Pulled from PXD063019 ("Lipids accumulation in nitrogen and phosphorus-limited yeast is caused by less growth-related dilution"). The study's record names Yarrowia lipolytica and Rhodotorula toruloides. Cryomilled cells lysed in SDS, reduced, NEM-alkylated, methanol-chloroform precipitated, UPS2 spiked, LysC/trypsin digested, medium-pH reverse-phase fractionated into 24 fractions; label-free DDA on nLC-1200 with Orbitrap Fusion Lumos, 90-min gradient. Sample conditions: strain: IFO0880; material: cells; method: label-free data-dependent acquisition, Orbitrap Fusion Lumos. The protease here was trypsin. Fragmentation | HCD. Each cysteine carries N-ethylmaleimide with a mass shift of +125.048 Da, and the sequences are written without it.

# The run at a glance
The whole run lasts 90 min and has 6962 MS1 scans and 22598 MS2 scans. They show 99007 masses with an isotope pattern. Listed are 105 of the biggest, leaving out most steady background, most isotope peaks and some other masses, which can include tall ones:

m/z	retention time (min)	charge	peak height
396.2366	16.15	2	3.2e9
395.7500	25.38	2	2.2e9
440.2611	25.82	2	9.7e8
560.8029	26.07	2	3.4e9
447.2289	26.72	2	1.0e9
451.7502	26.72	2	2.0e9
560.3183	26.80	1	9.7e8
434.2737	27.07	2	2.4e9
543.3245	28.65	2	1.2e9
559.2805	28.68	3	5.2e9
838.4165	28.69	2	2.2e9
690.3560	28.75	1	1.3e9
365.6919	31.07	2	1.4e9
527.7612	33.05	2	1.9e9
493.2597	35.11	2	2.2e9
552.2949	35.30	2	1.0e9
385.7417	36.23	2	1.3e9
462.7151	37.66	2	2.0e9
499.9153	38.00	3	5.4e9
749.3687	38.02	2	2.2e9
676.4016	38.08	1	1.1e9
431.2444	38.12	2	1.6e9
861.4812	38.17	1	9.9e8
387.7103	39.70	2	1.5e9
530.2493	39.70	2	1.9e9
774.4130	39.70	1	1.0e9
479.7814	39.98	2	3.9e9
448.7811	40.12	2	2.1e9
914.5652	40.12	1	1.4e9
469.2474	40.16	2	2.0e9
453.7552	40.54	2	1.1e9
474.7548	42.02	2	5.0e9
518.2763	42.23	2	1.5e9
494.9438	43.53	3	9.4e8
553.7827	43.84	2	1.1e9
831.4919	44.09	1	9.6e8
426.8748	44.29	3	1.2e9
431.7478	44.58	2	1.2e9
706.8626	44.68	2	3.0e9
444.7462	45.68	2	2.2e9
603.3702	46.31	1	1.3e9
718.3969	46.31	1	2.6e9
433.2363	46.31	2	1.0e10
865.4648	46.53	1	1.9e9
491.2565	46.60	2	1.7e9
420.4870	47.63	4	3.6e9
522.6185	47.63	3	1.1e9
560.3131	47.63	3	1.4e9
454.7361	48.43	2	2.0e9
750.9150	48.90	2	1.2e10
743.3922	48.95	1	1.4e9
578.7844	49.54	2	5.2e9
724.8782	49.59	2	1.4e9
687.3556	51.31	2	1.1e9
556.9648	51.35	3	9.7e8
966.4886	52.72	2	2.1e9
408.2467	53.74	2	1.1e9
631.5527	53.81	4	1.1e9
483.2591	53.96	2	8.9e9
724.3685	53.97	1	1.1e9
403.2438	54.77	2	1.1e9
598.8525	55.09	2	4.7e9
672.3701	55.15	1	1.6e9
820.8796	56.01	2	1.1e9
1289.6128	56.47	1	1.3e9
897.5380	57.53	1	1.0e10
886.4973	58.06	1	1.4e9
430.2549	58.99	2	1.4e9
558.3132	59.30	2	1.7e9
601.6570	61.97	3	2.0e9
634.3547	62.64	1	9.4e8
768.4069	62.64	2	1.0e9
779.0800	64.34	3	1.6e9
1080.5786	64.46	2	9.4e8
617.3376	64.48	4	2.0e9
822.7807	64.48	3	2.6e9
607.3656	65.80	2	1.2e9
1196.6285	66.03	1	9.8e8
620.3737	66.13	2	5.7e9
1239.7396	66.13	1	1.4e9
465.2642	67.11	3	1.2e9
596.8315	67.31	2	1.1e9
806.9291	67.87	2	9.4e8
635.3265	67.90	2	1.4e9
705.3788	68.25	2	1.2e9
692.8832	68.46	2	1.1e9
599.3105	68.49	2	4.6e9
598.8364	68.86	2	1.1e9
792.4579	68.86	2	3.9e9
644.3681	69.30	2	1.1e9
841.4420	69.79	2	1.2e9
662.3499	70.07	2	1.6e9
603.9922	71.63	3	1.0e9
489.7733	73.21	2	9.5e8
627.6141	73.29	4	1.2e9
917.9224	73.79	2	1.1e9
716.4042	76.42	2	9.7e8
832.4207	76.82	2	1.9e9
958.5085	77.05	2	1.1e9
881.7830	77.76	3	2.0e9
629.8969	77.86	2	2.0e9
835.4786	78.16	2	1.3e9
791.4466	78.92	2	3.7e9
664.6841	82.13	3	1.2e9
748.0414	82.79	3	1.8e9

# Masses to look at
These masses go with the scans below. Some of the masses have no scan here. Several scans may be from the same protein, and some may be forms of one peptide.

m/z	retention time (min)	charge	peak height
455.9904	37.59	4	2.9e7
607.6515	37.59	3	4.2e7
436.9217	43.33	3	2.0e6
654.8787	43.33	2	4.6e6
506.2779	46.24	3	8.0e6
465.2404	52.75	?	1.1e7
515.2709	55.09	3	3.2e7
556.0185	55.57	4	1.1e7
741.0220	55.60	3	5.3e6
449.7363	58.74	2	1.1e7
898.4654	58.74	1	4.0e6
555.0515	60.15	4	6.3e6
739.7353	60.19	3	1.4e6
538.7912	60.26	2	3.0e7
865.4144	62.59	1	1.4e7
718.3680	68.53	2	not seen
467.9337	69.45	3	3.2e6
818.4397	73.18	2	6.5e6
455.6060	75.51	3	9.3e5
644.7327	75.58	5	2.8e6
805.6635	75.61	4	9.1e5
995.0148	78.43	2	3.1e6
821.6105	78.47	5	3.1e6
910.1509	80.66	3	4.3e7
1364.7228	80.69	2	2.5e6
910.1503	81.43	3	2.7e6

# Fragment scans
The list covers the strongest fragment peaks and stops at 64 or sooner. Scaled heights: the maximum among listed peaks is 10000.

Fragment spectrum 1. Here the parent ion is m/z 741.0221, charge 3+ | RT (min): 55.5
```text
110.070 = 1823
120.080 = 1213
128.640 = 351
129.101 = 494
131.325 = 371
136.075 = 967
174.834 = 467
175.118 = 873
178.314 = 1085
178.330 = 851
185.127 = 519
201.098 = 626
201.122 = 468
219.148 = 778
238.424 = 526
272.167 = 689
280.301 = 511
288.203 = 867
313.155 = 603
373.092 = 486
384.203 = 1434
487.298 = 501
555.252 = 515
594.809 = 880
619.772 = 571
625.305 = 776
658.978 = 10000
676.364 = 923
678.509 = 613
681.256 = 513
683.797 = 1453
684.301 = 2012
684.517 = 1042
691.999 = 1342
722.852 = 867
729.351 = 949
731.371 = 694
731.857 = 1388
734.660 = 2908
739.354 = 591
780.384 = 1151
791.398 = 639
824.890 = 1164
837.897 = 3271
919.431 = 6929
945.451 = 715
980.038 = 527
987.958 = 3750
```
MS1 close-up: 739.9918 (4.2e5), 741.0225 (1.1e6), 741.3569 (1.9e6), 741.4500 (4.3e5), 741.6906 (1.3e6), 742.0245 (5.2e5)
Proposed sequence: FVHYDLEEPERYPEELR
Posterior probability: 90%
Protein: Putative N6-adenine methyltransferase-domain containing protein (FGENESH: predicted gene_10.313, A0A0K3CMB5)
Peaks accounted for: imm H (110.070); imm F (120.080); imm Y (136.075); y1 (175.118); a2 (219.148); y2 (288.203); b3 (384.203); y9++ (594.809); y15+++ (658.978); y16+++ (691.999); y12++ (780.384); y13++ (837.897); y14++ (919.431); y15++ (987.958)

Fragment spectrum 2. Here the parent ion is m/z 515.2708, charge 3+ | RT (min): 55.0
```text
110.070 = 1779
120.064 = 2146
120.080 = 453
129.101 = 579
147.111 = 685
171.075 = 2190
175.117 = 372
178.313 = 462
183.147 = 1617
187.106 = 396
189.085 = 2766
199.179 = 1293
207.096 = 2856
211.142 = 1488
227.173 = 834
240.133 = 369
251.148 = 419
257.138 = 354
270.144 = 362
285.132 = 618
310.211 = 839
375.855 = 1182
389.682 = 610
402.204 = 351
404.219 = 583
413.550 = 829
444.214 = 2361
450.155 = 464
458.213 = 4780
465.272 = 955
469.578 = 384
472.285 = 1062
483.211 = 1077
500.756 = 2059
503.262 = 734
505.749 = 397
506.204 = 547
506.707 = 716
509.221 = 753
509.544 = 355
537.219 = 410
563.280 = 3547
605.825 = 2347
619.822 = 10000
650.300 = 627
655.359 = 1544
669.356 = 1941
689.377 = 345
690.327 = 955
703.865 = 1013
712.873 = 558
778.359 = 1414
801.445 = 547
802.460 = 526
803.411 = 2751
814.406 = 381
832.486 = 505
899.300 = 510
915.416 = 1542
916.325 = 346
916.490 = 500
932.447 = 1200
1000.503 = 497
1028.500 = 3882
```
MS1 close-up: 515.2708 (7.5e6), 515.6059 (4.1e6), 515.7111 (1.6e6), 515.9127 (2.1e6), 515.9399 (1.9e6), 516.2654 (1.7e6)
Proposed sequence: HFDHIQHLPLVST
Posterior probability: 99%
Protein: BY PROTMAP: gi|472584903|gb|EMS22478.1| tRNA binding protein [Rhodosporidium toruloides NP11] gi|647400962|emb|CDR46849.1| RHTO0S13e02520g1_1 [Rhodosporidium toruloides] (FGENESH: predicted gene_16.162, A0A0K3CS06)
Peaks accounted for: imm H (110.070); y1 (120.064); imm F (120.080); internal LP-CO (183.147); internal VS (187.106); y2-H2O (189.085); y2 (207.096); internal LP (211.142); internal HI (251.148); a2 (257.138); b2 (285.132); internal PLV (310.211); b6++ (389.682); b7++ (458.213); b8-H2O++ (505.749); a4 (509.221); b4 (537.219); b9++ (563.280); b10++ (619.822); b5 (650.300); b11++ (669.356); y12++ (703.865); b12++ (712.873); b6 (778.359); b7 (915.416); a8 (1000.503); b8 (1028.500)

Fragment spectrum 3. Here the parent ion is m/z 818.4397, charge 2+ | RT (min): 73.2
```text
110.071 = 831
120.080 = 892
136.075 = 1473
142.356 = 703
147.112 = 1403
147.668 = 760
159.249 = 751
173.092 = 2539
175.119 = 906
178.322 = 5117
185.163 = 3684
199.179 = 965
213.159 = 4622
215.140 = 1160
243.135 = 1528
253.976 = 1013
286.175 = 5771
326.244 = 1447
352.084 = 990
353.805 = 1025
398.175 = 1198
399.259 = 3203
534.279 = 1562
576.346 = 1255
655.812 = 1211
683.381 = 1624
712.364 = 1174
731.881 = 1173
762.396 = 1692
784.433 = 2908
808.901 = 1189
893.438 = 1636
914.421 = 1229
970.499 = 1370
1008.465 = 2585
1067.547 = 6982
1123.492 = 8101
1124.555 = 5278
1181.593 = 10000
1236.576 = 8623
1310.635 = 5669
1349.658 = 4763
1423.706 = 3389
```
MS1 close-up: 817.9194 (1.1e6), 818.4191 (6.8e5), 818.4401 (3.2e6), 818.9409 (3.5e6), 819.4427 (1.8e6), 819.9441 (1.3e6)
Proposed sequence: LVLEGGPGETYFVVR
Posterior probability: 99%
Protein: Cleavage and polyadenylation specificity factor subunit 2 (Rt10032_c10g4246, A0A511KIM6)
Peaks accounted for: imm F (120.080); imm Y (136.075); y1 (175.119); a2 (185.163); b2 (213.159); internal LE-CO (215.140); internal LE (243.135); b3 (326.244); y9++ (534.279); y12++ (655.812); y5 (683.381); y13++ (712.364); y6 (784.433); y8 (970.499); y9 (1067.547); y11 (1181.593); y12 (1310.635); y13 (1423.706)

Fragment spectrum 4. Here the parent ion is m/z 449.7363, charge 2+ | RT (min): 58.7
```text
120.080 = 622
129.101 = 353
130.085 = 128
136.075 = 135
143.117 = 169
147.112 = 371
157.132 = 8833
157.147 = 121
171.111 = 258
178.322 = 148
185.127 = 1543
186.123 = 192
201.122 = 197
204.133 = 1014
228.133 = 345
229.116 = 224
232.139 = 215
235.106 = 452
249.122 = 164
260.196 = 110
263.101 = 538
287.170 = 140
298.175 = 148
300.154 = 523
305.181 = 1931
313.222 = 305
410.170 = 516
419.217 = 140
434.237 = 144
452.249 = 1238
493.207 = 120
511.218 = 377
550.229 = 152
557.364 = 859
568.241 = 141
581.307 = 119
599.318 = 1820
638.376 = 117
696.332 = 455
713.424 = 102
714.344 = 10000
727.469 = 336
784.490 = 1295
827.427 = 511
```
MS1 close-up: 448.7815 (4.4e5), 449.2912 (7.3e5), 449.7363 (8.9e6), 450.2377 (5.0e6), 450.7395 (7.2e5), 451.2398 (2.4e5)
Proposed sequence: AIDFFTGK
Posterior probability: 99%
Protein: BY PROTMAP: gi|472580335|gb|EMS18145.1| nucleosome assembly protein 1-like 1 [Rhodosporidium toruloides NP11] gi|647398398|emb|CDR42257.1| RHTO0S06e11760g2_1 [Rhodosporidium toruloides] (FGENESH: predicted gene_3.653, A0A0K3CGQ9)
Peaks accounted for: imm F (120.080); y1-H2O (129.101); y1-NH3 (130.085); y1 (147.112); a2 (157.132); b2 (185.127); y2-H2O (186.123); internal ID-CO (201.122); y2 (204.133); internal ID (229.116); internal DF-CO (235.106); internal FT (249.122); internal DF (263.101); y3-H2O (287.170); b3 (300.154); y3 (305.181); internal DFF (410.170); y4-H2O (434.237); y4 (452.249); internal DFFT (511.218); y5-H2O (581.307); y5 (599.318); y6-H2O (696.332); y6 (714.344); y7 (827.427)

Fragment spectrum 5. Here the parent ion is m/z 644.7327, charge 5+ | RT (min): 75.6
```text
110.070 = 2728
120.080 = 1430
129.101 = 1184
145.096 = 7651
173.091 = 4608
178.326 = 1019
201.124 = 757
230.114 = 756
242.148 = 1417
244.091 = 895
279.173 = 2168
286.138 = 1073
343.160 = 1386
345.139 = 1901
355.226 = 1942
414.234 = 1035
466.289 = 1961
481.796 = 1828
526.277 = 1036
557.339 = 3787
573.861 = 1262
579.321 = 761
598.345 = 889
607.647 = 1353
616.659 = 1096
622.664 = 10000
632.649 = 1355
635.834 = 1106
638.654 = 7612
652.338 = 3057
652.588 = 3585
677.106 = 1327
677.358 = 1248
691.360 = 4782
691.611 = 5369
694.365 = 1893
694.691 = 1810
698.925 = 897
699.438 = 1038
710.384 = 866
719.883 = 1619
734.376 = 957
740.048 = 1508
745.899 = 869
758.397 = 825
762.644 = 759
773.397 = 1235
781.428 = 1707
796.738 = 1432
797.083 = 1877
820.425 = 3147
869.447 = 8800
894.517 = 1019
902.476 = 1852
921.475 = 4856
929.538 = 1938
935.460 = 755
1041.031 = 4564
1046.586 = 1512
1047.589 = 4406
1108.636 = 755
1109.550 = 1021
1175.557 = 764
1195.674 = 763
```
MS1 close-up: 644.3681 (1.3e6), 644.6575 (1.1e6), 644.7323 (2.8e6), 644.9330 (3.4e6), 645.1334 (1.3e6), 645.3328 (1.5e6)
Proposed sequence: TAGDLGVFAAVHPYMAQASHSTLLSHPALTR
Posterior probability: 99%
Protein: BY PROTMAP: gi|472584903|gb|EMS22478.1| tRNA binding protein [Rhodosporidium toruloides NP11] gi|647400962|emb|CDR46849.1| RHTO0S13e02520g1_1 [Rhodosporidium toruloides] (FGENESH: predicted gene_16.162, A0A0K3CS06)
Peaks accounted for: imm H (110.070); imm F (120.080); a2 (145.096); b2 (173.091); internal LS (201.124); b3 (230.114); internal AAV (242.148); internal AGD (244.091); y5++ (279.173); internal GDL (286.138); internal GDLG (343.160); b4 (345.139); y5 (557.339); y11++ (598.345); y17+++ (607.647); b14-H2O++ (691.360); y19+++ (694.365); y13++ (710.384); y20+++ (740.048); y14++ (745.899); y7 (781.428); y22+++ (796.738); y23+++ (820.425); y24+++ (869.447); y8 (894.517); y25+++ (902.476); y26+++ (921.475); b19-H2O++ (935.460); y19++ (1041.031); y10 (1108.636); y20++ (1109.550); y11 (1195.674)

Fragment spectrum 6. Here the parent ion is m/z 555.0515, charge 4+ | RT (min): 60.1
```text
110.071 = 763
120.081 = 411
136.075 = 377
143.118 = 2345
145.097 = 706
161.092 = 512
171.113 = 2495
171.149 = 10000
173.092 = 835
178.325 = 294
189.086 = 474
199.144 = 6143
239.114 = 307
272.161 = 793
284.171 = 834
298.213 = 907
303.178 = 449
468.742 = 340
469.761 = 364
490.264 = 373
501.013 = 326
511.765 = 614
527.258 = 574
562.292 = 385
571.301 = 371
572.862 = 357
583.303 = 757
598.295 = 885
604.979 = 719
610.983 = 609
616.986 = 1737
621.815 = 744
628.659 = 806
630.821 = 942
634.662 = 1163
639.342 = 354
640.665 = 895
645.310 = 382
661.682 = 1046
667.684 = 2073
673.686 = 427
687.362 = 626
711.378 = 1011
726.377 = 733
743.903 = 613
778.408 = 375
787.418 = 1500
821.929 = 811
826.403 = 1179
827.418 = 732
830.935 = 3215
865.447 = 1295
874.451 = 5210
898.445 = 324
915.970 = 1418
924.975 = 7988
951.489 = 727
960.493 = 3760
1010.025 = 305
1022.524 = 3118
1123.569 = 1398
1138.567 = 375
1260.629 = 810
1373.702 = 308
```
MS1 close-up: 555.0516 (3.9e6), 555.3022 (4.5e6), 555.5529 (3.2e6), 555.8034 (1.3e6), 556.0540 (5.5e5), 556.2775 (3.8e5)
Proposed sequence: VVVATSSSLLHTPVDLANEHK
Posterior probability: 99%
Protein: 5-methyltetrahydropteroyltriglutamate--homocysteine S-methyltransferase (YALI1_E15659g, A0A1H6PTJ1, Yarrowia lipolytica)
Peaks accounted for: imm H (110.071); internal VA-CO (143.118); internal AT-CO (145.097); internal TS-CO (161.092); internal VA (171.113); a2 (171.149); internal AT (173.092); internal TS (189.086); b2 (199.144); internal HT (239.114); internal VAT (272.161); y2 (284.171); b3 (298.213); y9++ (511.765); y4 (527.258); y10++ (562.292); y16+++ (583.303); y5 (598.295); y17+++ (616.986); y11-H2O++ (621.815); y11++ (630.821); y18+++ (640.665); y19+++ (673.686); y12++ (687.362); y6 (711.378); y13++ (743.903); y14-H2O++ (778.408); y14++ (787.418); y15-H2O++ (821.929); y7 (826.403); y15++ (830.935); y16-H2O++ (865.447); y16++ (874.451); y17-H2O++ (915.970); y17++ (924.975); y18-H2O++ (951.489); y18++ (960.493); y19++ (1010.025); y9 (1022.524); y10 (1123.569); y11 (1260.629)

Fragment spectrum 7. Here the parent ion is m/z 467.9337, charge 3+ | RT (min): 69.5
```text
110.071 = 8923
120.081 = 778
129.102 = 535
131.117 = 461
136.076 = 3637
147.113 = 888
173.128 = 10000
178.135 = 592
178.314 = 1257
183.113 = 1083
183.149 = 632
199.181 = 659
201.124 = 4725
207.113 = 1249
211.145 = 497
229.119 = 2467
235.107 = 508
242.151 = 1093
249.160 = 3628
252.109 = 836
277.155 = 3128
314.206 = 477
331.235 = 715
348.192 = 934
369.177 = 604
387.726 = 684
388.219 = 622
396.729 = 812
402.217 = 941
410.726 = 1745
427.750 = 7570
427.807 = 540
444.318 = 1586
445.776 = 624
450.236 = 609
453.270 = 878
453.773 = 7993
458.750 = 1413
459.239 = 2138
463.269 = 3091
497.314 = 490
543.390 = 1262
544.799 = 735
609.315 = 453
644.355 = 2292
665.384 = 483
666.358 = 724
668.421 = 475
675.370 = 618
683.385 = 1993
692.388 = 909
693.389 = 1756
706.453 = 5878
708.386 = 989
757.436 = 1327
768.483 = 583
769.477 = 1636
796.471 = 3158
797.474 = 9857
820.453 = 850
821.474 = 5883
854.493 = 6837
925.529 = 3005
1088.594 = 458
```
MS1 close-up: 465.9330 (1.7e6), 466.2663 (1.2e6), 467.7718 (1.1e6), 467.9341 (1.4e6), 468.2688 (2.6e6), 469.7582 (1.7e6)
Proposed sequence: SLLYAPLFNHVK
Posterior probability: 99%
Protein: Cleavage and polyadenylation specificity factor subunit 2 (Rt10032_c10g4246, A0A511KIM6)
Peaks accounted for: imm H (110.071); imm F (120.081); y1-H2O (129.102); imm Y (136.076); y1 (147.113); a2 (173.128); b2-H2O (183.113); internal PL-CO (183.149); b2 (201.124); internal YA-CO (207.113); internal PL (211.145); internal YA (235.107); internal LY-CO (249.160); internal NH (252.109); internal LY (277.155); b3 (314.206); internal LYA (348.192); y7++ (427.750); y8++ (463.269); y9++ (544.799); internal PLFNH (609.315); y5 (644.355); internal PLFNHV (708.386); y6 (757.436); y7 (854.493); y8 (925.529); y9 (1088.594)

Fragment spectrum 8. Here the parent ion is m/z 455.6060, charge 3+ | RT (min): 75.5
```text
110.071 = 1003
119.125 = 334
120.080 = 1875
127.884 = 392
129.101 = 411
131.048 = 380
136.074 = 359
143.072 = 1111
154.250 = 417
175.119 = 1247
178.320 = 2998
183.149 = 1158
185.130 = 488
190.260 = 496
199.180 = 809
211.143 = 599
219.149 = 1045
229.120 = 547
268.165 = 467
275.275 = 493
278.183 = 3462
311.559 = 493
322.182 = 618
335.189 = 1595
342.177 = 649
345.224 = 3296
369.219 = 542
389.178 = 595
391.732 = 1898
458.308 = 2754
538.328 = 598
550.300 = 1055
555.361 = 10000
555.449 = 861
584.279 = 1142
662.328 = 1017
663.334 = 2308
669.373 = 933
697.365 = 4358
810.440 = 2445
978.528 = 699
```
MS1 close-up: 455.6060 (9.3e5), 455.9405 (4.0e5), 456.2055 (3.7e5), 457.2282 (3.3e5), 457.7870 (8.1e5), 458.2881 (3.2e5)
Proposed sequence: LLAHDFLPLGIR
Posterior probability: 99%
Protein: FGENESH: predicted gene_9.504 protein (FGENESH: predicted gene_9.504, A0A0K3CKU4)
Peaks accounted for: imm H (110.071); imm F (120.080); y1 (175.119); internal LP-CO (183.149); internal LA (185.130); a2 (199.180); internal LP (211.143); internal PLG (268.165); y5++ (278.183); y3 (345.224); y4 (458.308); b5 (550.300); y5 (555.361); a6 (669.373); b6 (697.365)

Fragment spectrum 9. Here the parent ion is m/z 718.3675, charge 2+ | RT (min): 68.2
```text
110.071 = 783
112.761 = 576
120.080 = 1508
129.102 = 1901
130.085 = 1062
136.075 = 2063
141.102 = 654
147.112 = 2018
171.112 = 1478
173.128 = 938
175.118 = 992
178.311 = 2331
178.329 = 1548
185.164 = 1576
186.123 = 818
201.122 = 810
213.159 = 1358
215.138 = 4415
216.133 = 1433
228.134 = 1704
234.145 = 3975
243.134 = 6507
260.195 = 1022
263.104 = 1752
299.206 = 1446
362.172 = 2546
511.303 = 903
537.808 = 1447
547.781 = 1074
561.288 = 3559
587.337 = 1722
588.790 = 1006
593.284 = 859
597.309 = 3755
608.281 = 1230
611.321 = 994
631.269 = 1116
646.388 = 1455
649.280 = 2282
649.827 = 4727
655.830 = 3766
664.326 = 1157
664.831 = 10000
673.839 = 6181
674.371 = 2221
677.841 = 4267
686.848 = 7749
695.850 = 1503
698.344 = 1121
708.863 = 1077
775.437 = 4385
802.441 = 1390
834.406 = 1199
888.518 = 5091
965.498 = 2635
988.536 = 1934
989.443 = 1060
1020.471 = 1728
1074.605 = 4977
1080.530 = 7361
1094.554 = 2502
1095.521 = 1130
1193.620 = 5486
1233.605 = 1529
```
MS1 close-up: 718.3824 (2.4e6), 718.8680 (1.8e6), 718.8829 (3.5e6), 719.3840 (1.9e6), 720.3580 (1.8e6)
Proposed sequence: LELDYQIGEDLK
Posterior probability: 99%
Protein: BY PROTMAP: gi|472580335|gb|EMS18145.1| nucleosome assembly protein 1-like 1 [Rhodosporidium toruloides NP11] gi|647398398|emb|CDR42257.1| RHTO0S06e11760g2_1 [Rhodosporidium toruloides] (FGENESH: predicted gene_3.653, A0A0K3CGQ9)
Peaks accounted for: y1-H2O (129.102); y1-NH3 (130.085); imm Y (136.075); y1 (147.112); a2 (215.138); b2 (243.134); y2 (260.195); y5 (561.288); y10-NH3++ (588.790); y10++ (597.309); y6 (674.371); y7 (802.441); y8 (965.498); y9 (1080.530); y10 (1193.620)

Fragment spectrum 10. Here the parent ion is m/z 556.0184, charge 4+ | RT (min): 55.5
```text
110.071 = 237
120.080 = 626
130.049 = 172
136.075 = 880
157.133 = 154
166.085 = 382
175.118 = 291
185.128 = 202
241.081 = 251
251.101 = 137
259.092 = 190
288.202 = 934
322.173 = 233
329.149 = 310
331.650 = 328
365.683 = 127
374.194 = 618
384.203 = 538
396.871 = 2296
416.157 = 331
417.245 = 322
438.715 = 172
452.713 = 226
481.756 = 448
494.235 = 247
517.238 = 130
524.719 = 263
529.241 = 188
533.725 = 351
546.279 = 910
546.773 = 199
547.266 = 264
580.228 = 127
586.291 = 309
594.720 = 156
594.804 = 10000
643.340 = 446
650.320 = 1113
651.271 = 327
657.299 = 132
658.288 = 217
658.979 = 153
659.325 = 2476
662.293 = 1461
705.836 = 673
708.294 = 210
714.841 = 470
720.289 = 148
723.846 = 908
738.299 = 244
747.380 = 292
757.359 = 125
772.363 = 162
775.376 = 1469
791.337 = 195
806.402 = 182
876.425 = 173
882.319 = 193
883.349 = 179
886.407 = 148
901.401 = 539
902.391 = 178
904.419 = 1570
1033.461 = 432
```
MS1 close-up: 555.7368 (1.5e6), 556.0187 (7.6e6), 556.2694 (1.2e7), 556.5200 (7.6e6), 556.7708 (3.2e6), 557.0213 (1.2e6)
Same neutral mass as scan 1, at another charge and at about the same time. Shared peaks include scan 1's b3, y1, y2, y9++ and y15+++.
Proposed sequence: FVHYDLEEPERYPEELR
Posterior probability: 99%
Protein: Putative N6-adenine methyltransferase-domain containing protein (FGENESH: predicted gene_10.313, A0A0K3CMB5)
Peaks accounted for: imm H (110.071); imm F (120.080); imm Y (136.075); y1 (175.118); internal EE-H2O (241.081); internal EE (259.092); y2 (288.202); y5++ (322.173); b5++ (331.650); b3 (384.203); y9+++ (396.871); internal HYD (416.157); y3 (417.245); b7++ (452.713); y7++ (481.756); b8++ (517.238); internal HYDL (529.241); b4 (547.266); y9-NH3++ (586.291); y9++ (594.804); y5 (643.340); y10-H2O++ (650.320); y15+++ (658.979); y10++ (659.325); b5 (662.293); y11-H2O++ (714.841); y11++ (723.846); a6 (747.380); b6-H2O (757.359); internal PERYPE (772.363); b6 (775.376); y6 (806.402); a7 (876.425); b7-H2O (886.407); b7 (904.419); b8 (1033.461)

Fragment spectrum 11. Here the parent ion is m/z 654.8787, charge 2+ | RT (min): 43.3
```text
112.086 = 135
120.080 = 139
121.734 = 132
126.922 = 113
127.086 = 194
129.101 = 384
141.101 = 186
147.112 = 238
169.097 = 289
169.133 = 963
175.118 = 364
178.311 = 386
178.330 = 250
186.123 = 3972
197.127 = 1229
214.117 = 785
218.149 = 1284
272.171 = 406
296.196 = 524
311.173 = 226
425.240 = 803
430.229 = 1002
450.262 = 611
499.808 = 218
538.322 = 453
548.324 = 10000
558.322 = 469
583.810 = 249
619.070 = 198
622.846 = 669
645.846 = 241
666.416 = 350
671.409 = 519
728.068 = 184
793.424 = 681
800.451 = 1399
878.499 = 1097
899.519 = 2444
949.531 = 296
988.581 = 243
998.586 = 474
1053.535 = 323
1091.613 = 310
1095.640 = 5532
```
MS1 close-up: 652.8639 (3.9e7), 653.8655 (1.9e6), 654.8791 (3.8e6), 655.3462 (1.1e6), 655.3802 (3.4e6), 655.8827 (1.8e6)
Proposed sequence: NVPVVEIKPDAK
Posterior probability: 99%
Protein: BY PROTMAP: gi|472584903|gb|EMS22478.1| tRNA binding protein [Rhodosporidium toruloides NP11] gi|647400962|emb|CDR46849.1| RHTO0S13e02520g1_1 [Rhodosporidium toruloides] (FGENESH: predicted gene_16.162, A0A0K3CS06)
Peaks accounted for: y1-H2O (129.101); y1 (147.112); internal VP-CO (169.133); a2 (186.123); internal VP (197.127); b2 (214.117); y2 (218.149); internal VPV (296.196); b3 (311.173); internal PVVE (425.240); y4 (430.229); y8++ (450.262); internal PVVEI (538.322); y10++ (548.324); y5 (558.322); internal PVVEIK (666.416); y6 (671.409); y7 (800.451); y8 (899.519); y9 (998.586); b10 (1091.613); y10 (1095.640)

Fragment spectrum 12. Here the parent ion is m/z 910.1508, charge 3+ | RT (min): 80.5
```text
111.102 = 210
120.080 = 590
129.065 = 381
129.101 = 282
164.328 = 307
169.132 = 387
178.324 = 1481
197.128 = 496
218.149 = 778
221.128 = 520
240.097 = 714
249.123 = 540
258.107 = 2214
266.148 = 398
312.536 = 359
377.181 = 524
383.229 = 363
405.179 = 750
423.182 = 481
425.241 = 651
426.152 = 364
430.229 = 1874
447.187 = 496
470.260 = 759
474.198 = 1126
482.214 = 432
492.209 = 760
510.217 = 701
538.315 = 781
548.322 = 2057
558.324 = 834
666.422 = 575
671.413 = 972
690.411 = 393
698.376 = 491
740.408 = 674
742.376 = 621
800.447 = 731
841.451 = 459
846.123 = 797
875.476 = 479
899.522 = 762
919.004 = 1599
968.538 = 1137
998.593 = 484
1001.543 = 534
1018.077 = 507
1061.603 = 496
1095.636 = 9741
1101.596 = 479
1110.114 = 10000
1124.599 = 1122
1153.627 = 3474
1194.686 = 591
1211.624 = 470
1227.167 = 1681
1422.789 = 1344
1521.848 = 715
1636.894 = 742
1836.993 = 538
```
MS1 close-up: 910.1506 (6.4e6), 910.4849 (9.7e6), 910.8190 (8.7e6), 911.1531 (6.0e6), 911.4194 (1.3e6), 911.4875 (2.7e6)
Compared with scan 11, the neutral mass is about 1419.69 Da heavier. Recurring here: that scan's y4, y5, y6, y7, y8, y9, y10 and y10++.
Proposed sequence: SSTFSPSVVSIDVNNVPVVEIKPDAK
Posterior probability: 99%
Protein: BY PROTMAP: gi|472584903|gb|EMS22478.1| tRNA binding protein [Rhodosporidium toruloides NP11] gi|647400962|emb|CDR46849.1| RHTO0S13e02520g1_1 [Rhodosporidium toruloides] (FGENESH: predicted gene_16.162, A0A0K3CS06)
Peaks accounted for: imm F (120.080); y1-H2O (129.101); internal VP-CO (169.132); internal VP (197.128); y2 (218.149); internal TF-CO (221.128); internal TF (249.123); b3-H2O (258.107); internal PSVV (383.229); b4-H2O (405.179); b4 (423.182); internal PVVE (425.241); y4 (430.229); internal PSVVS (470.260); b5-H2O (492.209); b5 (510.217); y10++ (548.322); y5 (558.324); y6 (671.413); y7 (800.447); y16++ (875.476); y8 (899.522); y17++ (919.004); y18++ (968.538); y9 (998.593); y19++ (1018.077); y20++ (1061.603); y10 (1095.636); y21-NH3++ (1101.596); y21++ (1110.114); y22++ (1153.627); y11 (1194.686); y23++ (1227.167); y13 (1422.789); y14 (1521.848); y15 (1636.894); y17 (1836.993)

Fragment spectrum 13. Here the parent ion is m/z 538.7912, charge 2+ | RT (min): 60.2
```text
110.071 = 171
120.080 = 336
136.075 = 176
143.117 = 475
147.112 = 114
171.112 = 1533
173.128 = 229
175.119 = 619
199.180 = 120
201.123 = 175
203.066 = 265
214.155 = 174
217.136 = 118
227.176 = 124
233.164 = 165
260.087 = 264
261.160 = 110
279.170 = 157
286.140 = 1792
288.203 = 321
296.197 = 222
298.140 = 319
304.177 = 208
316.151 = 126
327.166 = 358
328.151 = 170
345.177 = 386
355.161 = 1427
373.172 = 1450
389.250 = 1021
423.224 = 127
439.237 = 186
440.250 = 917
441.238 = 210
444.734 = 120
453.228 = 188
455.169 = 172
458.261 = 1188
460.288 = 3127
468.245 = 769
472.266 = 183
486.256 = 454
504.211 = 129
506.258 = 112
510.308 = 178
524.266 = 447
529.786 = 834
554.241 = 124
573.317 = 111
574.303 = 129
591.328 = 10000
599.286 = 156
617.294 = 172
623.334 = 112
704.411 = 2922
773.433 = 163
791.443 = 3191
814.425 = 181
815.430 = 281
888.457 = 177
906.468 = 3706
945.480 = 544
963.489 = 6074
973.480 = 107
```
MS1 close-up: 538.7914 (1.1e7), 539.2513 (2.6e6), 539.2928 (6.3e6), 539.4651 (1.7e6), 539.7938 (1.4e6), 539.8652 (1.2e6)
Proposed sequence: LGDSIMATLR
Posterior probability: 99%
Protein: Cleavage and polyadenylation specificity factor subunit 2 (Rt10032_c10g4246, A0A511KIM6)
Peaks accounted for: a2 (143.117); b2 (171.112); internal SI-CO (173.128); y1 (175.119); internal SI (201.123); internal DS (203.066); internal GDS (260.087); b3 (286.140); y2 (288.203); internal DSI-H2O (298.140); internal DSI (316.151); a4 (345.177); b4-H2O (355.161); b4 (373.172); y3 (389.250); y8-H2O++ (444.734); a5 (458.261); y4 (460.288); b5-H2O (468.245); b5 (486.256); precursor-H2O++ (529.786); y5-H2O (573.317); y5-NH3 (574.303); y5 (591.328); b6-H2O (599.286); b6 (617.294); y6 (704.411); y7-H2O (773.433); y7 (791.443); y8-H2O (888.457); y8 (906.468); y9-H2O (945.480); y9 (963.489)

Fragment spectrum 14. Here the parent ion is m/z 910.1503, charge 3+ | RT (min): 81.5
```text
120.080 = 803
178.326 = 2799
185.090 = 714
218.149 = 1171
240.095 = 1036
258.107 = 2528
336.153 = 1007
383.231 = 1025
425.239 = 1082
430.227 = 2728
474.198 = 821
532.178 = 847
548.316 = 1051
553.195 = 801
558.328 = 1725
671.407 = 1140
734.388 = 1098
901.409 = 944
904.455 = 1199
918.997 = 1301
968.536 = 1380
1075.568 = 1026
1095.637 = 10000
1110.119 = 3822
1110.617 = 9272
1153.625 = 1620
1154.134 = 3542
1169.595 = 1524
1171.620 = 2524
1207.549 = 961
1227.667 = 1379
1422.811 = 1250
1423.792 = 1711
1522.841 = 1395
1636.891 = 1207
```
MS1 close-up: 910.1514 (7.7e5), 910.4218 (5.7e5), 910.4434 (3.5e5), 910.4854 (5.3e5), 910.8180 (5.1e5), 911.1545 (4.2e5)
The same precursor as scan 12. The peaks in common include that scan's y10, y10++, y13, y15, y17++, y18++, y21++ and y22++.
Proposed sequence: SSTFSPSVVSIDVNNVPVVEIKPDAK
Posterior probability: 90%
Protein: BY PROTMAP: gi|472584903|gb|EMS22478.1| tRNA binding protein [Rhodosporidium toruloides NP11] gi|647400962|emb|CDR46849.1| RHTO0S13e02520g1_1 [Rhodosporidium toruloides] (FGENESH: predicted gene_16.162, A0A0K3CS06)
Peaks accounted for: imm F (120.080); internal SP (185.090); y2 (218.149); b3-H2O (258.107); internal STF (336.153); internal PVVE (425.239); y4 (430.227); y10++ (548.316); y5 (558.328); y6 (671.407); y17++ (918.997); y18++ (968.536); y10 (1095.637); y21++ (1110.119); y21++ isotope (1110.617); y22++ (1153.625); y22++ isotope (1154.134); y13 (1422.811); y15 (1636.891)

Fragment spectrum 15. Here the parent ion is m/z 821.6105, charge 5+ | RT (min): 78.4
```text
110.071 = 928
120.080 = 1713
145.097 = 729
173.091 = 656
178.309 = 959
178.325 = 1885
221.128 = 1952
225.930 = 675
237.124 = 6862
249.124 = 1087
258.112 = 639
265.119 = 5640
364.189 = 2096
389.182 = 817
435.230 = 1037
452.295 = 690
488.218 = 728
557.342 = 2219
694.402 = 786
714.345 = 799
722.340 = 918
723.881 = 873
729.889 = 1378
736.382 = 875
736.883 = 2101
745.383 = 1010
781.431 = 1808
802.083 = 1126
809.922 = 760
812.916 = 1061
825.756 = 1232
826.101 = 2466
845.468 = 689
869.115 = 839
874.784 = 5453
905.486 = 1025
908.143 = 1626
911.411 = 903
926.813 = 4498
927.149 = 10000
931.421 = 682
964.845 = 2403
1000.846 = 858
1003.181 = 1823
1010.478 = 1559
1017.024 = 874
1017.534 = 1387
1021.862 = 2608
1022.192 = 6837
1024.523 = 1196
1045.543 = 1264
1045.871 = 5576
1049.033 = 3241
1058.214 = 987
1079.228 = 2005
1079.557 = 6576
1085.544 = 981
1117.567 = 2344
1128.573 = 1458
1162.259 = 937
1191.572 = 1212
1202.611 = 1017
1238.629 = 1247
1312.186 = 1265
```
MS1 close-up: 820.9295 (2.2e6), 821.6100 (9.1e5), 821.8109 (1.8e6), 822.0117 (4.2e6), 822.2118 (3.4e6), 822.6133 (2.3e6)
Proposed sequence: TYVAGETFTAGDLGVFAAVHPYM[+15.9949]AQASHSTLLSHPALTR
Posterior probability: 90%
Protein: BY PROTMAP: gi|472584903|gb|EMS22478.1| tRNA binding protein [Rhodosporidium toruloides NP11] gi|647400962|emb|CDR46849.1| RHTO0S13e02520g1_1 [Rhodosporidium toruloides] (FGENESH: predicted gene_16.162, A0A0K3CS06)
Peaks accounted for: imm H (110.071); imm F (120.080); internal TA-CO (145.097); internal TA (173.091); internal TF-CO (221.128); a2 (237.124); internal TF (249.124); internal AGE (258.112); b2 (265.119); b3 (364.189); b4 (435.230); y5 (557.342); y6 (694.402); b7 (722.340); y20+++ (745.383); y7 (781.431); y22+++ (802.083); y23+++ (825.756); y16++ (845.468); y24+++ (874.784); y26+++ (926.813); y26+++ isotope (927.149); y29+++ (1021.862); y29+++ isotope (1022.192); y30+++ (1045.543); y19++ (1049.033); y31+++ (1079.228); y31+++ isotope (1079.557); y20++ (1117.567); y22++ (1202.611)

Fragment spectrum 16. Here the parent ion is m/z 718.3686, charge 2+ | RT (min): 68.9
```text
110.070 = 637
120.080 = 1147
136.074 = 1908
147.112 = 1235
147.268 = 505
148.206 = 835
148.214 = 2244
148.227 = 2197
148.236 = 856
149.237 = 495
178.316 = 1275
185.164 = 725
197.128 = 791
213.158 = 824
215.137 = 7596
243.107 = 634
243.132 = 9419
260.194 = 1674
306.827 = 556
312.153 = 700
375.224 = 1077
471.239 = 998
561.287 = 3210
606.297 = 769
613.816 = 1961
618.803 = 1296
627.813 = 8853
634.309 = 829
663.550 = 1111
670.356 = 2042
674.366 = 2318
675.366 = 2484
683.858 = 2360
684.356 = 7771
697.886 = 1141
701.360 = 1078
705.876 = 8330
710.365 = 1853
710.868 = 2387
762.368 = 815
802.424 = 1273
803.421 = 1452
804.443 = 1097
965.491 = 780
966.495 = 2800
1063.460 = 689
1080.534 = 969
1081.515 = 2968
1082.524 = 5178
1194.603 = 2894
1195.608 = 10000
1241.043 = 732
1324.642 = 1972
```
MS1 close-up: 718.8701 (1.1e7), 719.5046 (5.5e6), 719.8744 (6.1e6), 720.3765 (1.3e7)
The same precursor as scan 9. The peaks in common include that scan's b2, y1, y2, y5, y6, y7, y8 and y9.
Proposed sequence: LELDYQIGEDLK
Posterior probability: 99%
Protein: BY PROTMAP: gi|472580335|gb|EMS18145.1| nucleosome assembly protein 1-like 1 [Rhodosporidium toruloides NP11] gi|647398398|emb|CDR42257.1| RHTO0S06e11760g2_1 [Rhodosporidium toruloides] (FGENESH: predicted gene_3.653, A0A0K3CGQ9)
Peaks accounted for: imm Y (136.074); y1 (147.112); a2 (215.137); b2 (243.132); y2 (260.194); y3 (375.224); b4 (471.239); y5 (561.287); b5 (634.309); y6 (674.366); b6 (762.368); y7 (802.424); y8 (965.491); y9 (1080.534)

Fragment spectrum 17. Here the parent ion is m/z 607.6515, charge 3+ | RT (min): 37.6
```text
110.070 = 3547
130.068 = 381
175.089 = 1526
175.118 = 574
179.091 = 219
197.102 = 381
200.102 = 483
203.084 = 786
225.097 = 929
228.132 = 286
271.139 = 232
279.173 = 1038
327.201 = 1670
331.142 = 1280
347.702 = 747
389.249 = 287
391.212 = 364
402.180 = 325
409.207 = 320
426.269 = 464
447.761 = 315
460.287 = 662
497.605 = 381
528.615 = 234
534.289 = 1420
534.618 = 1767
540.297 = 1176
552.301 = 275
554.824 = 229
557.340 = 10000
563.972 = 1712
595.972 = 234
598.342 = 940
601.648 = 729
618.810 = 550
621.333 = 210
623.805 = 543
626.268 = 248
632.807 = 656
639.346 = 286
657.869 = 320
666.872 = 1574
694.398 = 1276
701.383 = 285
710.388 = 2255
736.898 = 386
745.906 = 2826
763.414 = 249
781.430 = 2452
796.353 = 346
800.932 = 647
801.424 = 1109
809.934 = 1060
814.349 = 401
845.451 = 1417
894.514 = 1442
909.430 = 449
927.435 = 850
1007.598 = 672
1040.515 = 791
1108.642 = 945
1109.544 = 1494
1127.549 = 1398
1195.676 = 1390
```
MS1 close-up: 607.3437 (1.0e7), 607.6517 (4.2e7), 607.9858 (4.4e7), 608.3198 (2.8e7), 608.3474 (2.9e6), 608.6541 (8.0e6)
Relative to scan 5, this peptide measures about 1398.69 Da lighter. Shared peaks include that scan's y5++, y7, y8, y10, y11, y11++, y13++ and y14++.
Proposed sequence: MAQASHSTLLSHPALTR
Posterior probability: 99%
Protein: BY PROTMAP: gi|472584903|gb|EMS22478.1| tRNA binding protein [Rhodosporidium toruloides NP11] gi|647400962|emb|CDR46849.1| RHTO0S13e02520g1_1 [Rhodosporidium toruloides] (FGENESH: predicted gene_16.162, A0A0K3CS06)
Peaks accounted for: imm H (110.070); a2 (175.089); y1 (175.118); internal SH-CO (197.102); internal AQ (200.102); b2 (203.084); internal SH (225.097); internal AQA (271.139); y5++ (279.173); b3 (331.142); y6++ (347.702); y3 (389.249); b4 (402.180); y8++ (447.761); y4 (460.287); y14+++ (497.605); y10++ (554.824); y5 (557.340); y16+++ (563.972); y11++ (598.342); precursor-H2O+++ (601.648); b12-H2O++ (623.805); b6 (626.268); b12++ (632.807); y12-H2O++ (657.869); y12++ (666.872); y6 (694.398); y13-H2O++ (701.383); y13++ (710.388); y14-H2O++ (736.898); y14++ (745.906); y7-H2O (763.414); y7 (781.430); y15-H2O++ (800.932); y15-NH3++ (801.424); y15++ (809.934); b8 (814.349); y16++ (845.451); y8 (894.514); b9-H2O (909.430); b9 (927.435); y9 (1007.598); b10 (1040.515); y10 (1108.642); b11-H2O (1109.544); b11 (1127.549); y11 (1195.676)

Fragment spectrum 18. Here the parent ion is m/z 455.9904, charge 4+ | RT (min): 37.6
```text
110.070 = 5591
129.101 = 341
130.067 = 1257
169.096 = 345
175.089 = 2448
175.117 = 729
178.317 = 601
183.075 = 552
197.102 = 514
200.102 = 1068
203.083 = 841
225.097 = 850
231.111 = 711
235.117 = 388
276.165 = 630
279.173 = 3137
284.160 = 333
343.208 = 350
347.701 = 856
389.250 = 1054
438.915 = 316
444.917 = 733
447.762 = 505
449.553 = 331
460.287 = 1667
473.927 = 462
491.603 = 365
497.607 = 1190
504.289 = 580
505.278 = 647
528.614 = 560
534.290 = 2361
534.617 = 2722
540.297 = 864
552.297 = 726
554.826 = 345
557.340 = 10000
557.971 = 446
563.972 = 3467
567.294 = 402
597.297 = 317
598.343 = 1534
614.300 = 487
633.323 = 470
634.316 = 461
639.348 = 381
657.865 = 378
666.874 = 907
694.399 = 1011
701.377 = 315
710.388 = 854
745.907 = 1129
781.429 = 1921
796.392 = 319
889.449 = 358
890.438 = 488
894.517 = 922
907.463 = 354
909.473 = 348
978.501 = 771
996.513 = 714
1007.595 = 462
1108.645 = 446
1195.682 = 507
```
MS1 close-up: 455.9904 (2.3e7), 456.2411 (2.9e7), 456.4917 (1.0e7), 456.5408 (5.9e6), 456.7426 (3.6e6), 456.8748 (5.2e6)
Same neutral mass as scan 17, at another charge and at about the same time. Recurring here: that scan's y10++, y11, y11++, y12++, y13++, y14++, y14+++ and y16+++.
Proposed sequence: MAQASHSTLLSHPALTR
Posterior probability: 99%
Protein: BY PROTMAP: gi|472584903|gb|EMS22478.1| tRNA binding protein [Rhodosporidium toruloides NP11] gi|647400962|emb|CDR46849.1| RHTO0S13e02520g1_1 [Rhodosporidium toruloides] (FGENESH: predicted gene_16.162, A0A0K3CS06)
Peaks accounted for: imm H (110.070); internal PA (169.096); a2 (175.089); y1 (175.117); internal SH-CO (197.102); internal AQ (200.102); b2 (203.083); internal SH (225.097); internal HP (235.117); y2 (276.165); y5++ (279.173); y6++ (347.701); y3 (389.250); y12+++ (444.917); y8++ (447.762); y4 (460.287); y13+++ (473.927); y14+++ (497.607); y15+++ (540.297); y10++ (554.826); y5 (557.340); y16+++ (563.972); y11++ (598.343); y12-H2O++ (657.865); y12++ (666.874); y6 (694.399); y13-H2O++ (701.377); y13++ (710.388); y14++ (745.907); y7 (781.429); y8 (894.517); y9 (1007.595); y10 (1108.645); y11 (1195.682)

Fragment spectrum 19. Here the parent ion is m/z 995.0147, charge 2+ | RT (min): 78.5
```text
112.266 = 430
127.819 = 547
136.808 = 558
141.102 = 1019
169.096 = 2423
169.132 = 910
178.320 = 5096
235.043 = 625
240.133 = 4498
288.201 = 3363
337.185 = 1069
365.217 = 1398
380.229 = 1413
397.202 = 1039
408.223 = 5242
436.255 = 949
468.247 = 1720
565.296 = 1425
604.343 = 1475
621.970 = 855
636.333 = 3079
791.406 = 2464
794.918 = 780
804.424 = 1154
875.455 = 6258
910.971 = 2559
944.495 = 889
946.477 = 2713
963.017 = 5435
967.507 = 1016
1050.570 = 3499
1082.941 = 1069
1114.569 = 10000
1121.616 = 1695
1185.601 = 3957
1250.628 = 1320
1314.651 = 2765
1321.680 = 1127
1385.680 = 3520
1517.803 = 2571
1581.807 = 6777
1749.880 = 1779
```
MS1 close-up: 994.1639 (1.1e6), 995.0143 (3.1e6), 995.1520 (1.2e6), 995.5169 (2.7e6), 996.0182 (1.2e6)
Proposed sequence: PAAPAPVAEAPAPWM[+15.9949]IDLR
Posterior probability: 75%
Lower-ranked matches: PAAPAPVAEAPAPW[+15.9949]MIDLR (20%)
Positional isomers that this scan does not fully resolve.
Protein: BY PROTMAP: gi|472584903|gb|EMS22478.1| tRNA binding protein [Rhodosporidium toruloides NP11] gi|647400962|emb|CDR46849.1| RHTO0S13e02520g1_1 [Rhodosporidium toruloides] (FGENESH: predicted gene_16.162, A0A0K3CS06)
Fragments explained for the leading candidate: a2 (141.102); b2 (169.096); b3 (240.133); y2 (288.201); b4 (337.185); internal PAPV (365.217); a5 (380.229); b5 (408.223); internal PAPVA (436.255); internal PAPVAE (565.296); b7 (604.343); y14++ (791.406); b9 (804.424); b10 (875.455); y17++ (910.971); y7 (946.477); precursor-CH4SO++ (963.017); y9-CH4SO (1050.570); y9 (1114.569); y10 (1185.601); y11 (1314.651); y12-CH4SO (1321.680); y12 (1385.680); y14-CH4SO (1517.803); y14 (1581.807); y16 (1749.880)

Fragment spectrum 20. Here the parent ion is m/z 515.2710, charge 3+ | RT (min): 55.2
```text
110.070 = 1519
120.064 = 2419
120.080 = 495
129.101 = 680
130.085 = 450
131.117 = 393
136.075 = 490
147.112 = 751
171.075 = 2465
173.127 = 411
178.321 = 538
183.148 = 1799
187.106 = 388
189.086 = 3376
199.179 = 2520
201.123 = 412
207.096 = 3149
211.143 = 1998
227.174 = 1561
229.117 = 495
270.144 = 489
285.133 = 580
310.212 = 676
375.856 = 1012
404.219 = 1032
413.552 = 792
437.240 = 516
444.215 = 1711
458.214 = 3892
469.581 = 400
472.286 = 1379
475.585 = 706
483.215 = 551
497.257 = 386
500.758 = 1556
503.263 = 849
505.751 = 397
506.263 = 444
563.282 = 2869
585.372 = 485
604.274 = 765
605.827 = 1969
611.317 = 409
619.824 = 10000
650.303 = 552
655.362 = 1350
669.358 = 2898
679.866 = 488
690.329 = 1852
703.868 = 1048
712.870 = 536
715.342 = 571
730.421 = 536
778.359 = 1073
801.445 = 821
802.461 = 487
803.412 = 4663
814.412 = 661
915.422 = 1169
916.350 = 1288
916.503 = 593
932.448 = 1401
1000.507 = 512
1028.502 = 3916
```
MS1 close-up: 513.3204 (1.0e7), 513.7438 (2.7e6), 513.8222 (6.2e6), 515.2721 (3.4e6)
Same precursor as scan 2 and at about the same time. Shared peaks include that scan's b8, b9++, b10++, b11++, b12++, y1, y2 and y12++.
Proposed sequence: HFDHIQHLPLVST
Posterior probability: 99%
Protein: BY PROTMAP: gi|472584903|gb|EMS22478.1| tRNA binding protein [Rhodosporidium toruloides NP11] gi|647400962|emb|CDR46849.1| RHTO0S13e02520g1_1 [Rhodosporidium toruloides] (FGENESH: predicted gene_16.162, A0A0K3CS06)
Peaks accounted for: imm H (110.070); y1 (120.064); imm F (120.080); internal LP-CO (183.148); internal VS (187.106); y2-H2O (189.086); y2 (207.096); internal LP (211.143); b2 (285.133); internal PLV (310.212); b7++ (458.214); y12+++ (469.581); b8-H2O++ (505.751); b9++ (563.282); b10-NH3++ (611.317); b10++ (619.824); b5 (650.303); b11++ (669.358); y12++ (703.868); b12++ (712.870); b6 (778.359); b7 (915.422); a8 (1000.507); b8 (1028.502)

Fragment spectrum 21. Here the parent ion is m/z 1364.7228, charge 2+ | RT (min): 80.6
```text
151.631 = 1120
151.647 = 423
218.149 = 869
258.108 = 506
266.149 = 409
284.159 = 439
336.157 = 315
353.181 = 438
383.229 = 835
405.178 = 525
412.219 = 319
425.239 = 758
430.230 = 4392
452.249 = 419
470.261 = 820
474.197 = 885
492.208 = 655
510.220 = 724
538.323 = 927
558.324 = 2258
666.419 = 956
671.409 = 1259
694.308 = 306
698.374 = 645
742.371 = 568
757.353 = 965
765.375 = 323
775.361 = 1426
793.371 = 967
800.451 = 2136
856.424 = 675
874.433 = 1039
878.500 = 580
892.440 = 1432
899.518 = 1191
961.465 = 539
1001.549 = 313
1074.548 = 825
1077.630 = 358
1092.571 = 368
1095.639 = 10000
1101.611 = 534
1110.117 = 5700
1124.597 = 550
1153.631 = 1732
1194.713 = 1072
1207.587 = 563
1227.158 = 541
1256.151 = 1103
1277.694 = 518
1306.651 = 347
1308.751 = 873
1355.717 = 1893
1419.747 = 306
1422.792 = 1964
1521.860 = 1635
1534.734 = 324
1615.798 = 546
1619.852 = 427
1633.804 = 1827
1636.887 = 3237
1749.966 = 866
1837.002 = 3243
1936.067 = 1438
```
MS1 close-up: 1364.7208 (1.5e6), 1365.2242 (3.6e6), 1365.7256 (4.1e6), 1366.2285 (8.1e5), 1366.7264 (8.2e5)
Same neutral mass as scan 12, in a different charge state and at about the same time. Shared peaks include scan 12's y11, y13, y14, y15, y17, y21++, y22++ and y23++.
Proposed sequence: SSTFSPSVVSIDVNNVPVVEIKPDAK
Posterior probability: 99%
Protein: BY PROTMAP: gi|472584903|gb|EMS22478.1| tRNA binding protein [Rhodosporidium toruloides NP11] gi|647400962|emb|CDR46849.1| RHTO0S13e02520g1_1 [Rhodosporidium toruloides] (FGENESH: predicted gene_16.162, A0A0K3CS06)
Peaks accounted for: y2 (218.149); b3-H2O (258.108); internal PSV-H2O (266.149); internal PSV (284.159); internal STF (336.157); internal PSVV (383.229); b4-H2O (405.178); y4-H2O (412.219); internal PVVE (425.239); y4 (430.230); internal PSVVS (470.261); b5-H2O (492.208); b5 (510.220); internal PVVEI (538.323); y5 (558.324); internal PVVEIK (666.419); y6 (671.409); b7 (694.308); a8 (765.375); b8-H2O (775.361); b8 (793.371); y7 (800.451); b9-H2O (874.433); b9 (892.440); y8 (899.518); b10-H2O (961.465); b11-H2O (1074.548); y10-H2O (1077.630); y10 (1095.639); y21-NH3++ (1101.611); y21++ (1110.117); y22++ (1153.631); y11 (1194.713); b12 (1207.587); y23++ (1227.158); b24++ (1256.151); y24++ (1277.694); b13 (1306.651); y12 (1308.751); precursor-H2O++ (1355.717); y13 (1422.792); y14 (1521.860); b15 (1534.734); b16-H2O (1615.798); y15-NH3 (1619.852); b16 (1633.804); y15 (1636.887); y16 (1749.966); y17 (1837.002); y18 (1936.067)

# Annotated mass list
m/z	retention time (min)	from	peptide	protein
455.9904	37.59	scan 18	MAQASHSTLLSHPALTR	BY PROTMAP: gi|472584903|gb|EMS22478.1| tRNA binding protein [Rhodosporidium toruloides NP11] gi|647400962|emb|CDR46849.1| RHTO0S13e02520g1_1 [Rhodosporidium toruloides] (A0A0K3CS06)
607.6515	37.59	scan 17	MAQASHSTLLSHPALTR	BY PROTMAP: gi|472584903|gb|EMS22478.1| tRNA binding protein [Rhodosporidium toruloides NP11] gi|647400962|emb|CDR46849.1| RHTO0S13e02520g1_1 [Rhodosporidium toruloides] (A0A0K3CS06)
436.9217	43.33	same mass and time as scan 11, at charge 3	NVPVVEIKPDAK	BY PROTMAP: gi|472584903|gb|EMS22478.1| tRNA binding protein [Rhodosporidium toruloides NP11] gi|647400962|emb|CDR46849.1| RHTO0S13e02520g1_1 [Rhodosporidium toruloides] (A0A0K3CS06)
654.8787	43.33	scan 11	NVPVVEIKPDAK	BY PROTMAP: gi|472584903|gb|EMS22478.1| tRNA binding protein [Rhodosporidium toruloides NP11] gi|647400962|emb|CDR46849.1| RHTO0S13e02520g1_1 [Rhodosporidium toruloides] (A0A0K3CS06)
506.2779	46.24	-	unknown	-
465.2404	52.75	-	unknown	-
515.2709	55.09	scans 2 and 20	HFDHIQHLPLVST	BY PROTMAP: gi|472584903|gb|EMS22478.1| tRNA binding protein [Rhodosporidium toruloides NP11] gi|647400962|emb|CDR46849.1| RHTO0S13e02520g1_1 [Rhodosporidium toruloides] (A0A0K3CS06)
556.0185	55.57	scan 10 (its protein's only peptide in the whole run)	FVHYDLEEPERYPEELR	Putative N6-adenine methyltransferase-domain containing protein (A0A0K3CMB5) (rests on one peptide)
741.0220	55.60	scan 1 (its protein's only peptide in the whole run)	FVHYDLEEPERYPEELR	Putative N6-adenine methyltransferase-domain containing protein (A0A0K3CMB5) (rests on one peptide)
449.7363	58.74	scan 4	AIDFFTGK	BY PROTMAP: gi|472580335|gb|EMS18145.1| nucleosome assembly protein 1-like 1 [Rhodosporidium toruloides NP11] gi|647398398|emb|CDR42257.1| RHTO0S06e11760g2_1 [Rhodosporidium toruloides] (A0A0K3CGQ9)
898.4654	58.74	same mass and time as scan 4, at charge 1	AIDFFTGK	BY PROTMAP: gi|472580335|gb|EMS18145.1| nucleosome assembly protein 1-like 1 [Rhodosporidium toruloides NP11] gi|647398398|emb|CDR42257.1| RHTO0S06e11760g2_1 [Rhodosporidium toruloides] (A0A0K3CGQ9)
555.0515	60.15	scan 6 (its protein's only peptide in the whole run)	VVVATSSSLLHTPVDLANEHK	5-methyltetrahydropteroyltriglutamate--homocysteine S-methyltransferase (A0A1H6PTJ1) (rests on one peptide)
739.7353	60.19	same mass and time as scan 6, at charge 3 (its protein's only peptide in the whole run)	VVVATSSSLLHTPVDLANEHK	5-methyltetrahydropteroyltriglutamate--homocysteine S-methyltransferase (A0A1H6PTJ1) (rests on one peptide)
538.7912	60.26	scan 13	LGDSIMATLR	Cleavage and polyadenylation specificity factor subunit 2 (A0A511KIM6)
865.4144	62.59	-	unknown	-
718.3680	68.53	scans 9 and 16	LELDYQIGEDLK	BY PROTMAP: gi|472580335|gb|EMS18145.1| nucleosome assembly protein 1-like 1 [Rhodosporidium toruloides NP11] gi|647398398|emb|CDR42257.1| RHTO0S06e11760g2_1 [Rhodosporidium toruloides] (A0A0K3CGQ9)
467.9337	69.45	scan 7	SLLYAPLFNHVK	Cleavage and polyadenylation specificity factor subunit 2 (A0A511KIM6)
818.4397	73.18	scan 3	LVLEGGPGETYFVVR	Cleavage and polyadenylation specificity factor subunit 2 (A0A511KIM6)
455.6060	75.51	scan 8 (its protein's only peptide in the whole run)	LLAHDFLPLGIR	FGENESH: predicted gene_9.504 protein (A0A0K3CKU4) (rests on one peptide)
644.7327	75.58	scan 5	TAGDLGVFAAVHPYMAQASHSTLLSHPALTR	BY PROTMAP: gi|472584903|gb|EMS22478.1| tRNA binding protein [Rhodosporidium toruloides NP11] gi|647400962|emb|CDR46849.1| RHTO0S13e02520g1_1 [Rhodosporidium toruloides] (A0A0K3CS06)
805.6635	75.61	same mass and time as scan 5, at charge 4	TAGDLGVFAAVHPYMAQASHSTLLSHPALTR	BY PROTMAP: gi|472584903|gb|EMS22478.1| tRNA binding protein [Rhodosporidium toruloides NP11] gi|647400962|emb|CDR46849.1| RHTO0S13e02520g1_1 [Rhodosporidium toruloides] (A0A0K3CS06)
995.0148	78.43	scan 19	PAAPAPVAEAPAPWM[+15.9949]IDLR (site uncertain)	BY PROTMAP: gi|472584903|gb|EMS22478.1| tRNA binding protein [Rhodosporidium toruloides NP11] gi|647400962|emb|CDR46849.1| RHTO0S13e02520g1_1 [Rhodosporidium toruloides] (A0A0K3CS06)
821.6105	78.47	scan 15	TYVAGETFTAGDLGVFAAVHPYM[+15.9949]AQASHSTLLSHPALTR	BY PROTMAP: gi|472584903|gb|EMS22478.1| tRNA binding protein [Rhodosporidium toruloides NP11] gi|647400962|emb|CDR46849.1| RHTO0S13e02520g1_1 [Rhodosporidium toruloides] (A0A0K3CS06)
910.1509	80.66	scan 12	SSTFSPSVVSIDVNNVPVVEIKPDAK	BY PROTMAP: gi|472584903|gb|EMS22478.1| tRNA binding protein [Rhodosporidium toruloides NP11] gi|647400962|emb|CDR46849.1| RHTO0S13e02520g1_1 [Rhodosporidium toruloides] (A0A0K3CS06)
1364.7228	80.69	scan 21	SSTFSPSVVSIDVNNVPVVEIKPDAK	BY PROTMAP: gi|472584903|gb|EMS22478.1| tRNA binding protein [Rhodosporidium toruloides NP11] gi|647400962|emb|CDR46849.1| RHTO0S13e02520g1_1 [Rhodosporidium toruloides] (A0A0K3CS06)
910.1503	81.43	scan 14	SSTFSPSVVSIDVNNVPVVEIKPDAK	BY PROTMAP: gi|472584903|gb|EMS22478.1| tRNA binding protein [Rhodosporidium toruloides NP11] gi|647400962|emb|CDR46849.1| RHTO0S13e02520g1_1 [Rhodosporidium toruloides] (A0A0K3CS06)

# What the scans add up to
- Scans 2, 5, 11, 12, 14, 15, 17, 18, 19, 20 and 21: 7 peptides of BY PROTMAP: gi|472584903|gb|EMS22478.1| tRNA binding protein [Rhodosporidium toruloides NP11] gi|647400962|emb|CDR46849.1| RHTO0S13e02520g1_1 [Rhodosporidium toruloides] (FGENESH: predicted gene_16.162, A0A0K3CS06). These scans cover residues 108-159, 164-189 and 250-268 of its 432 residues.
- Scans 3, 7 and 13: 3 peptides of Cleavage and polyadenylation specificity factor subunit 2 (Rt10032_c10g4246, A0A511KIM6). These scans cover residues 281-292, 802-811 and 988-1002 of its 1013 residues.
- Scans 4, 9 and 16: 2 peptides of BY PROTMAP: gi|472580335|gb|EMS18145.1| nucleosome assembly protein 1-like 1 [Rhodosporidium toruloides NP11] gi|647398398|emb|CDR42257.1| RHTO0S06e11760g2_1 [Rhodosporidium toruloides] (FGENESH: predicted gene_3.653, A0A0K3CGQ9). These scans cover residues 358-369 and 376-383 of its 436 residues.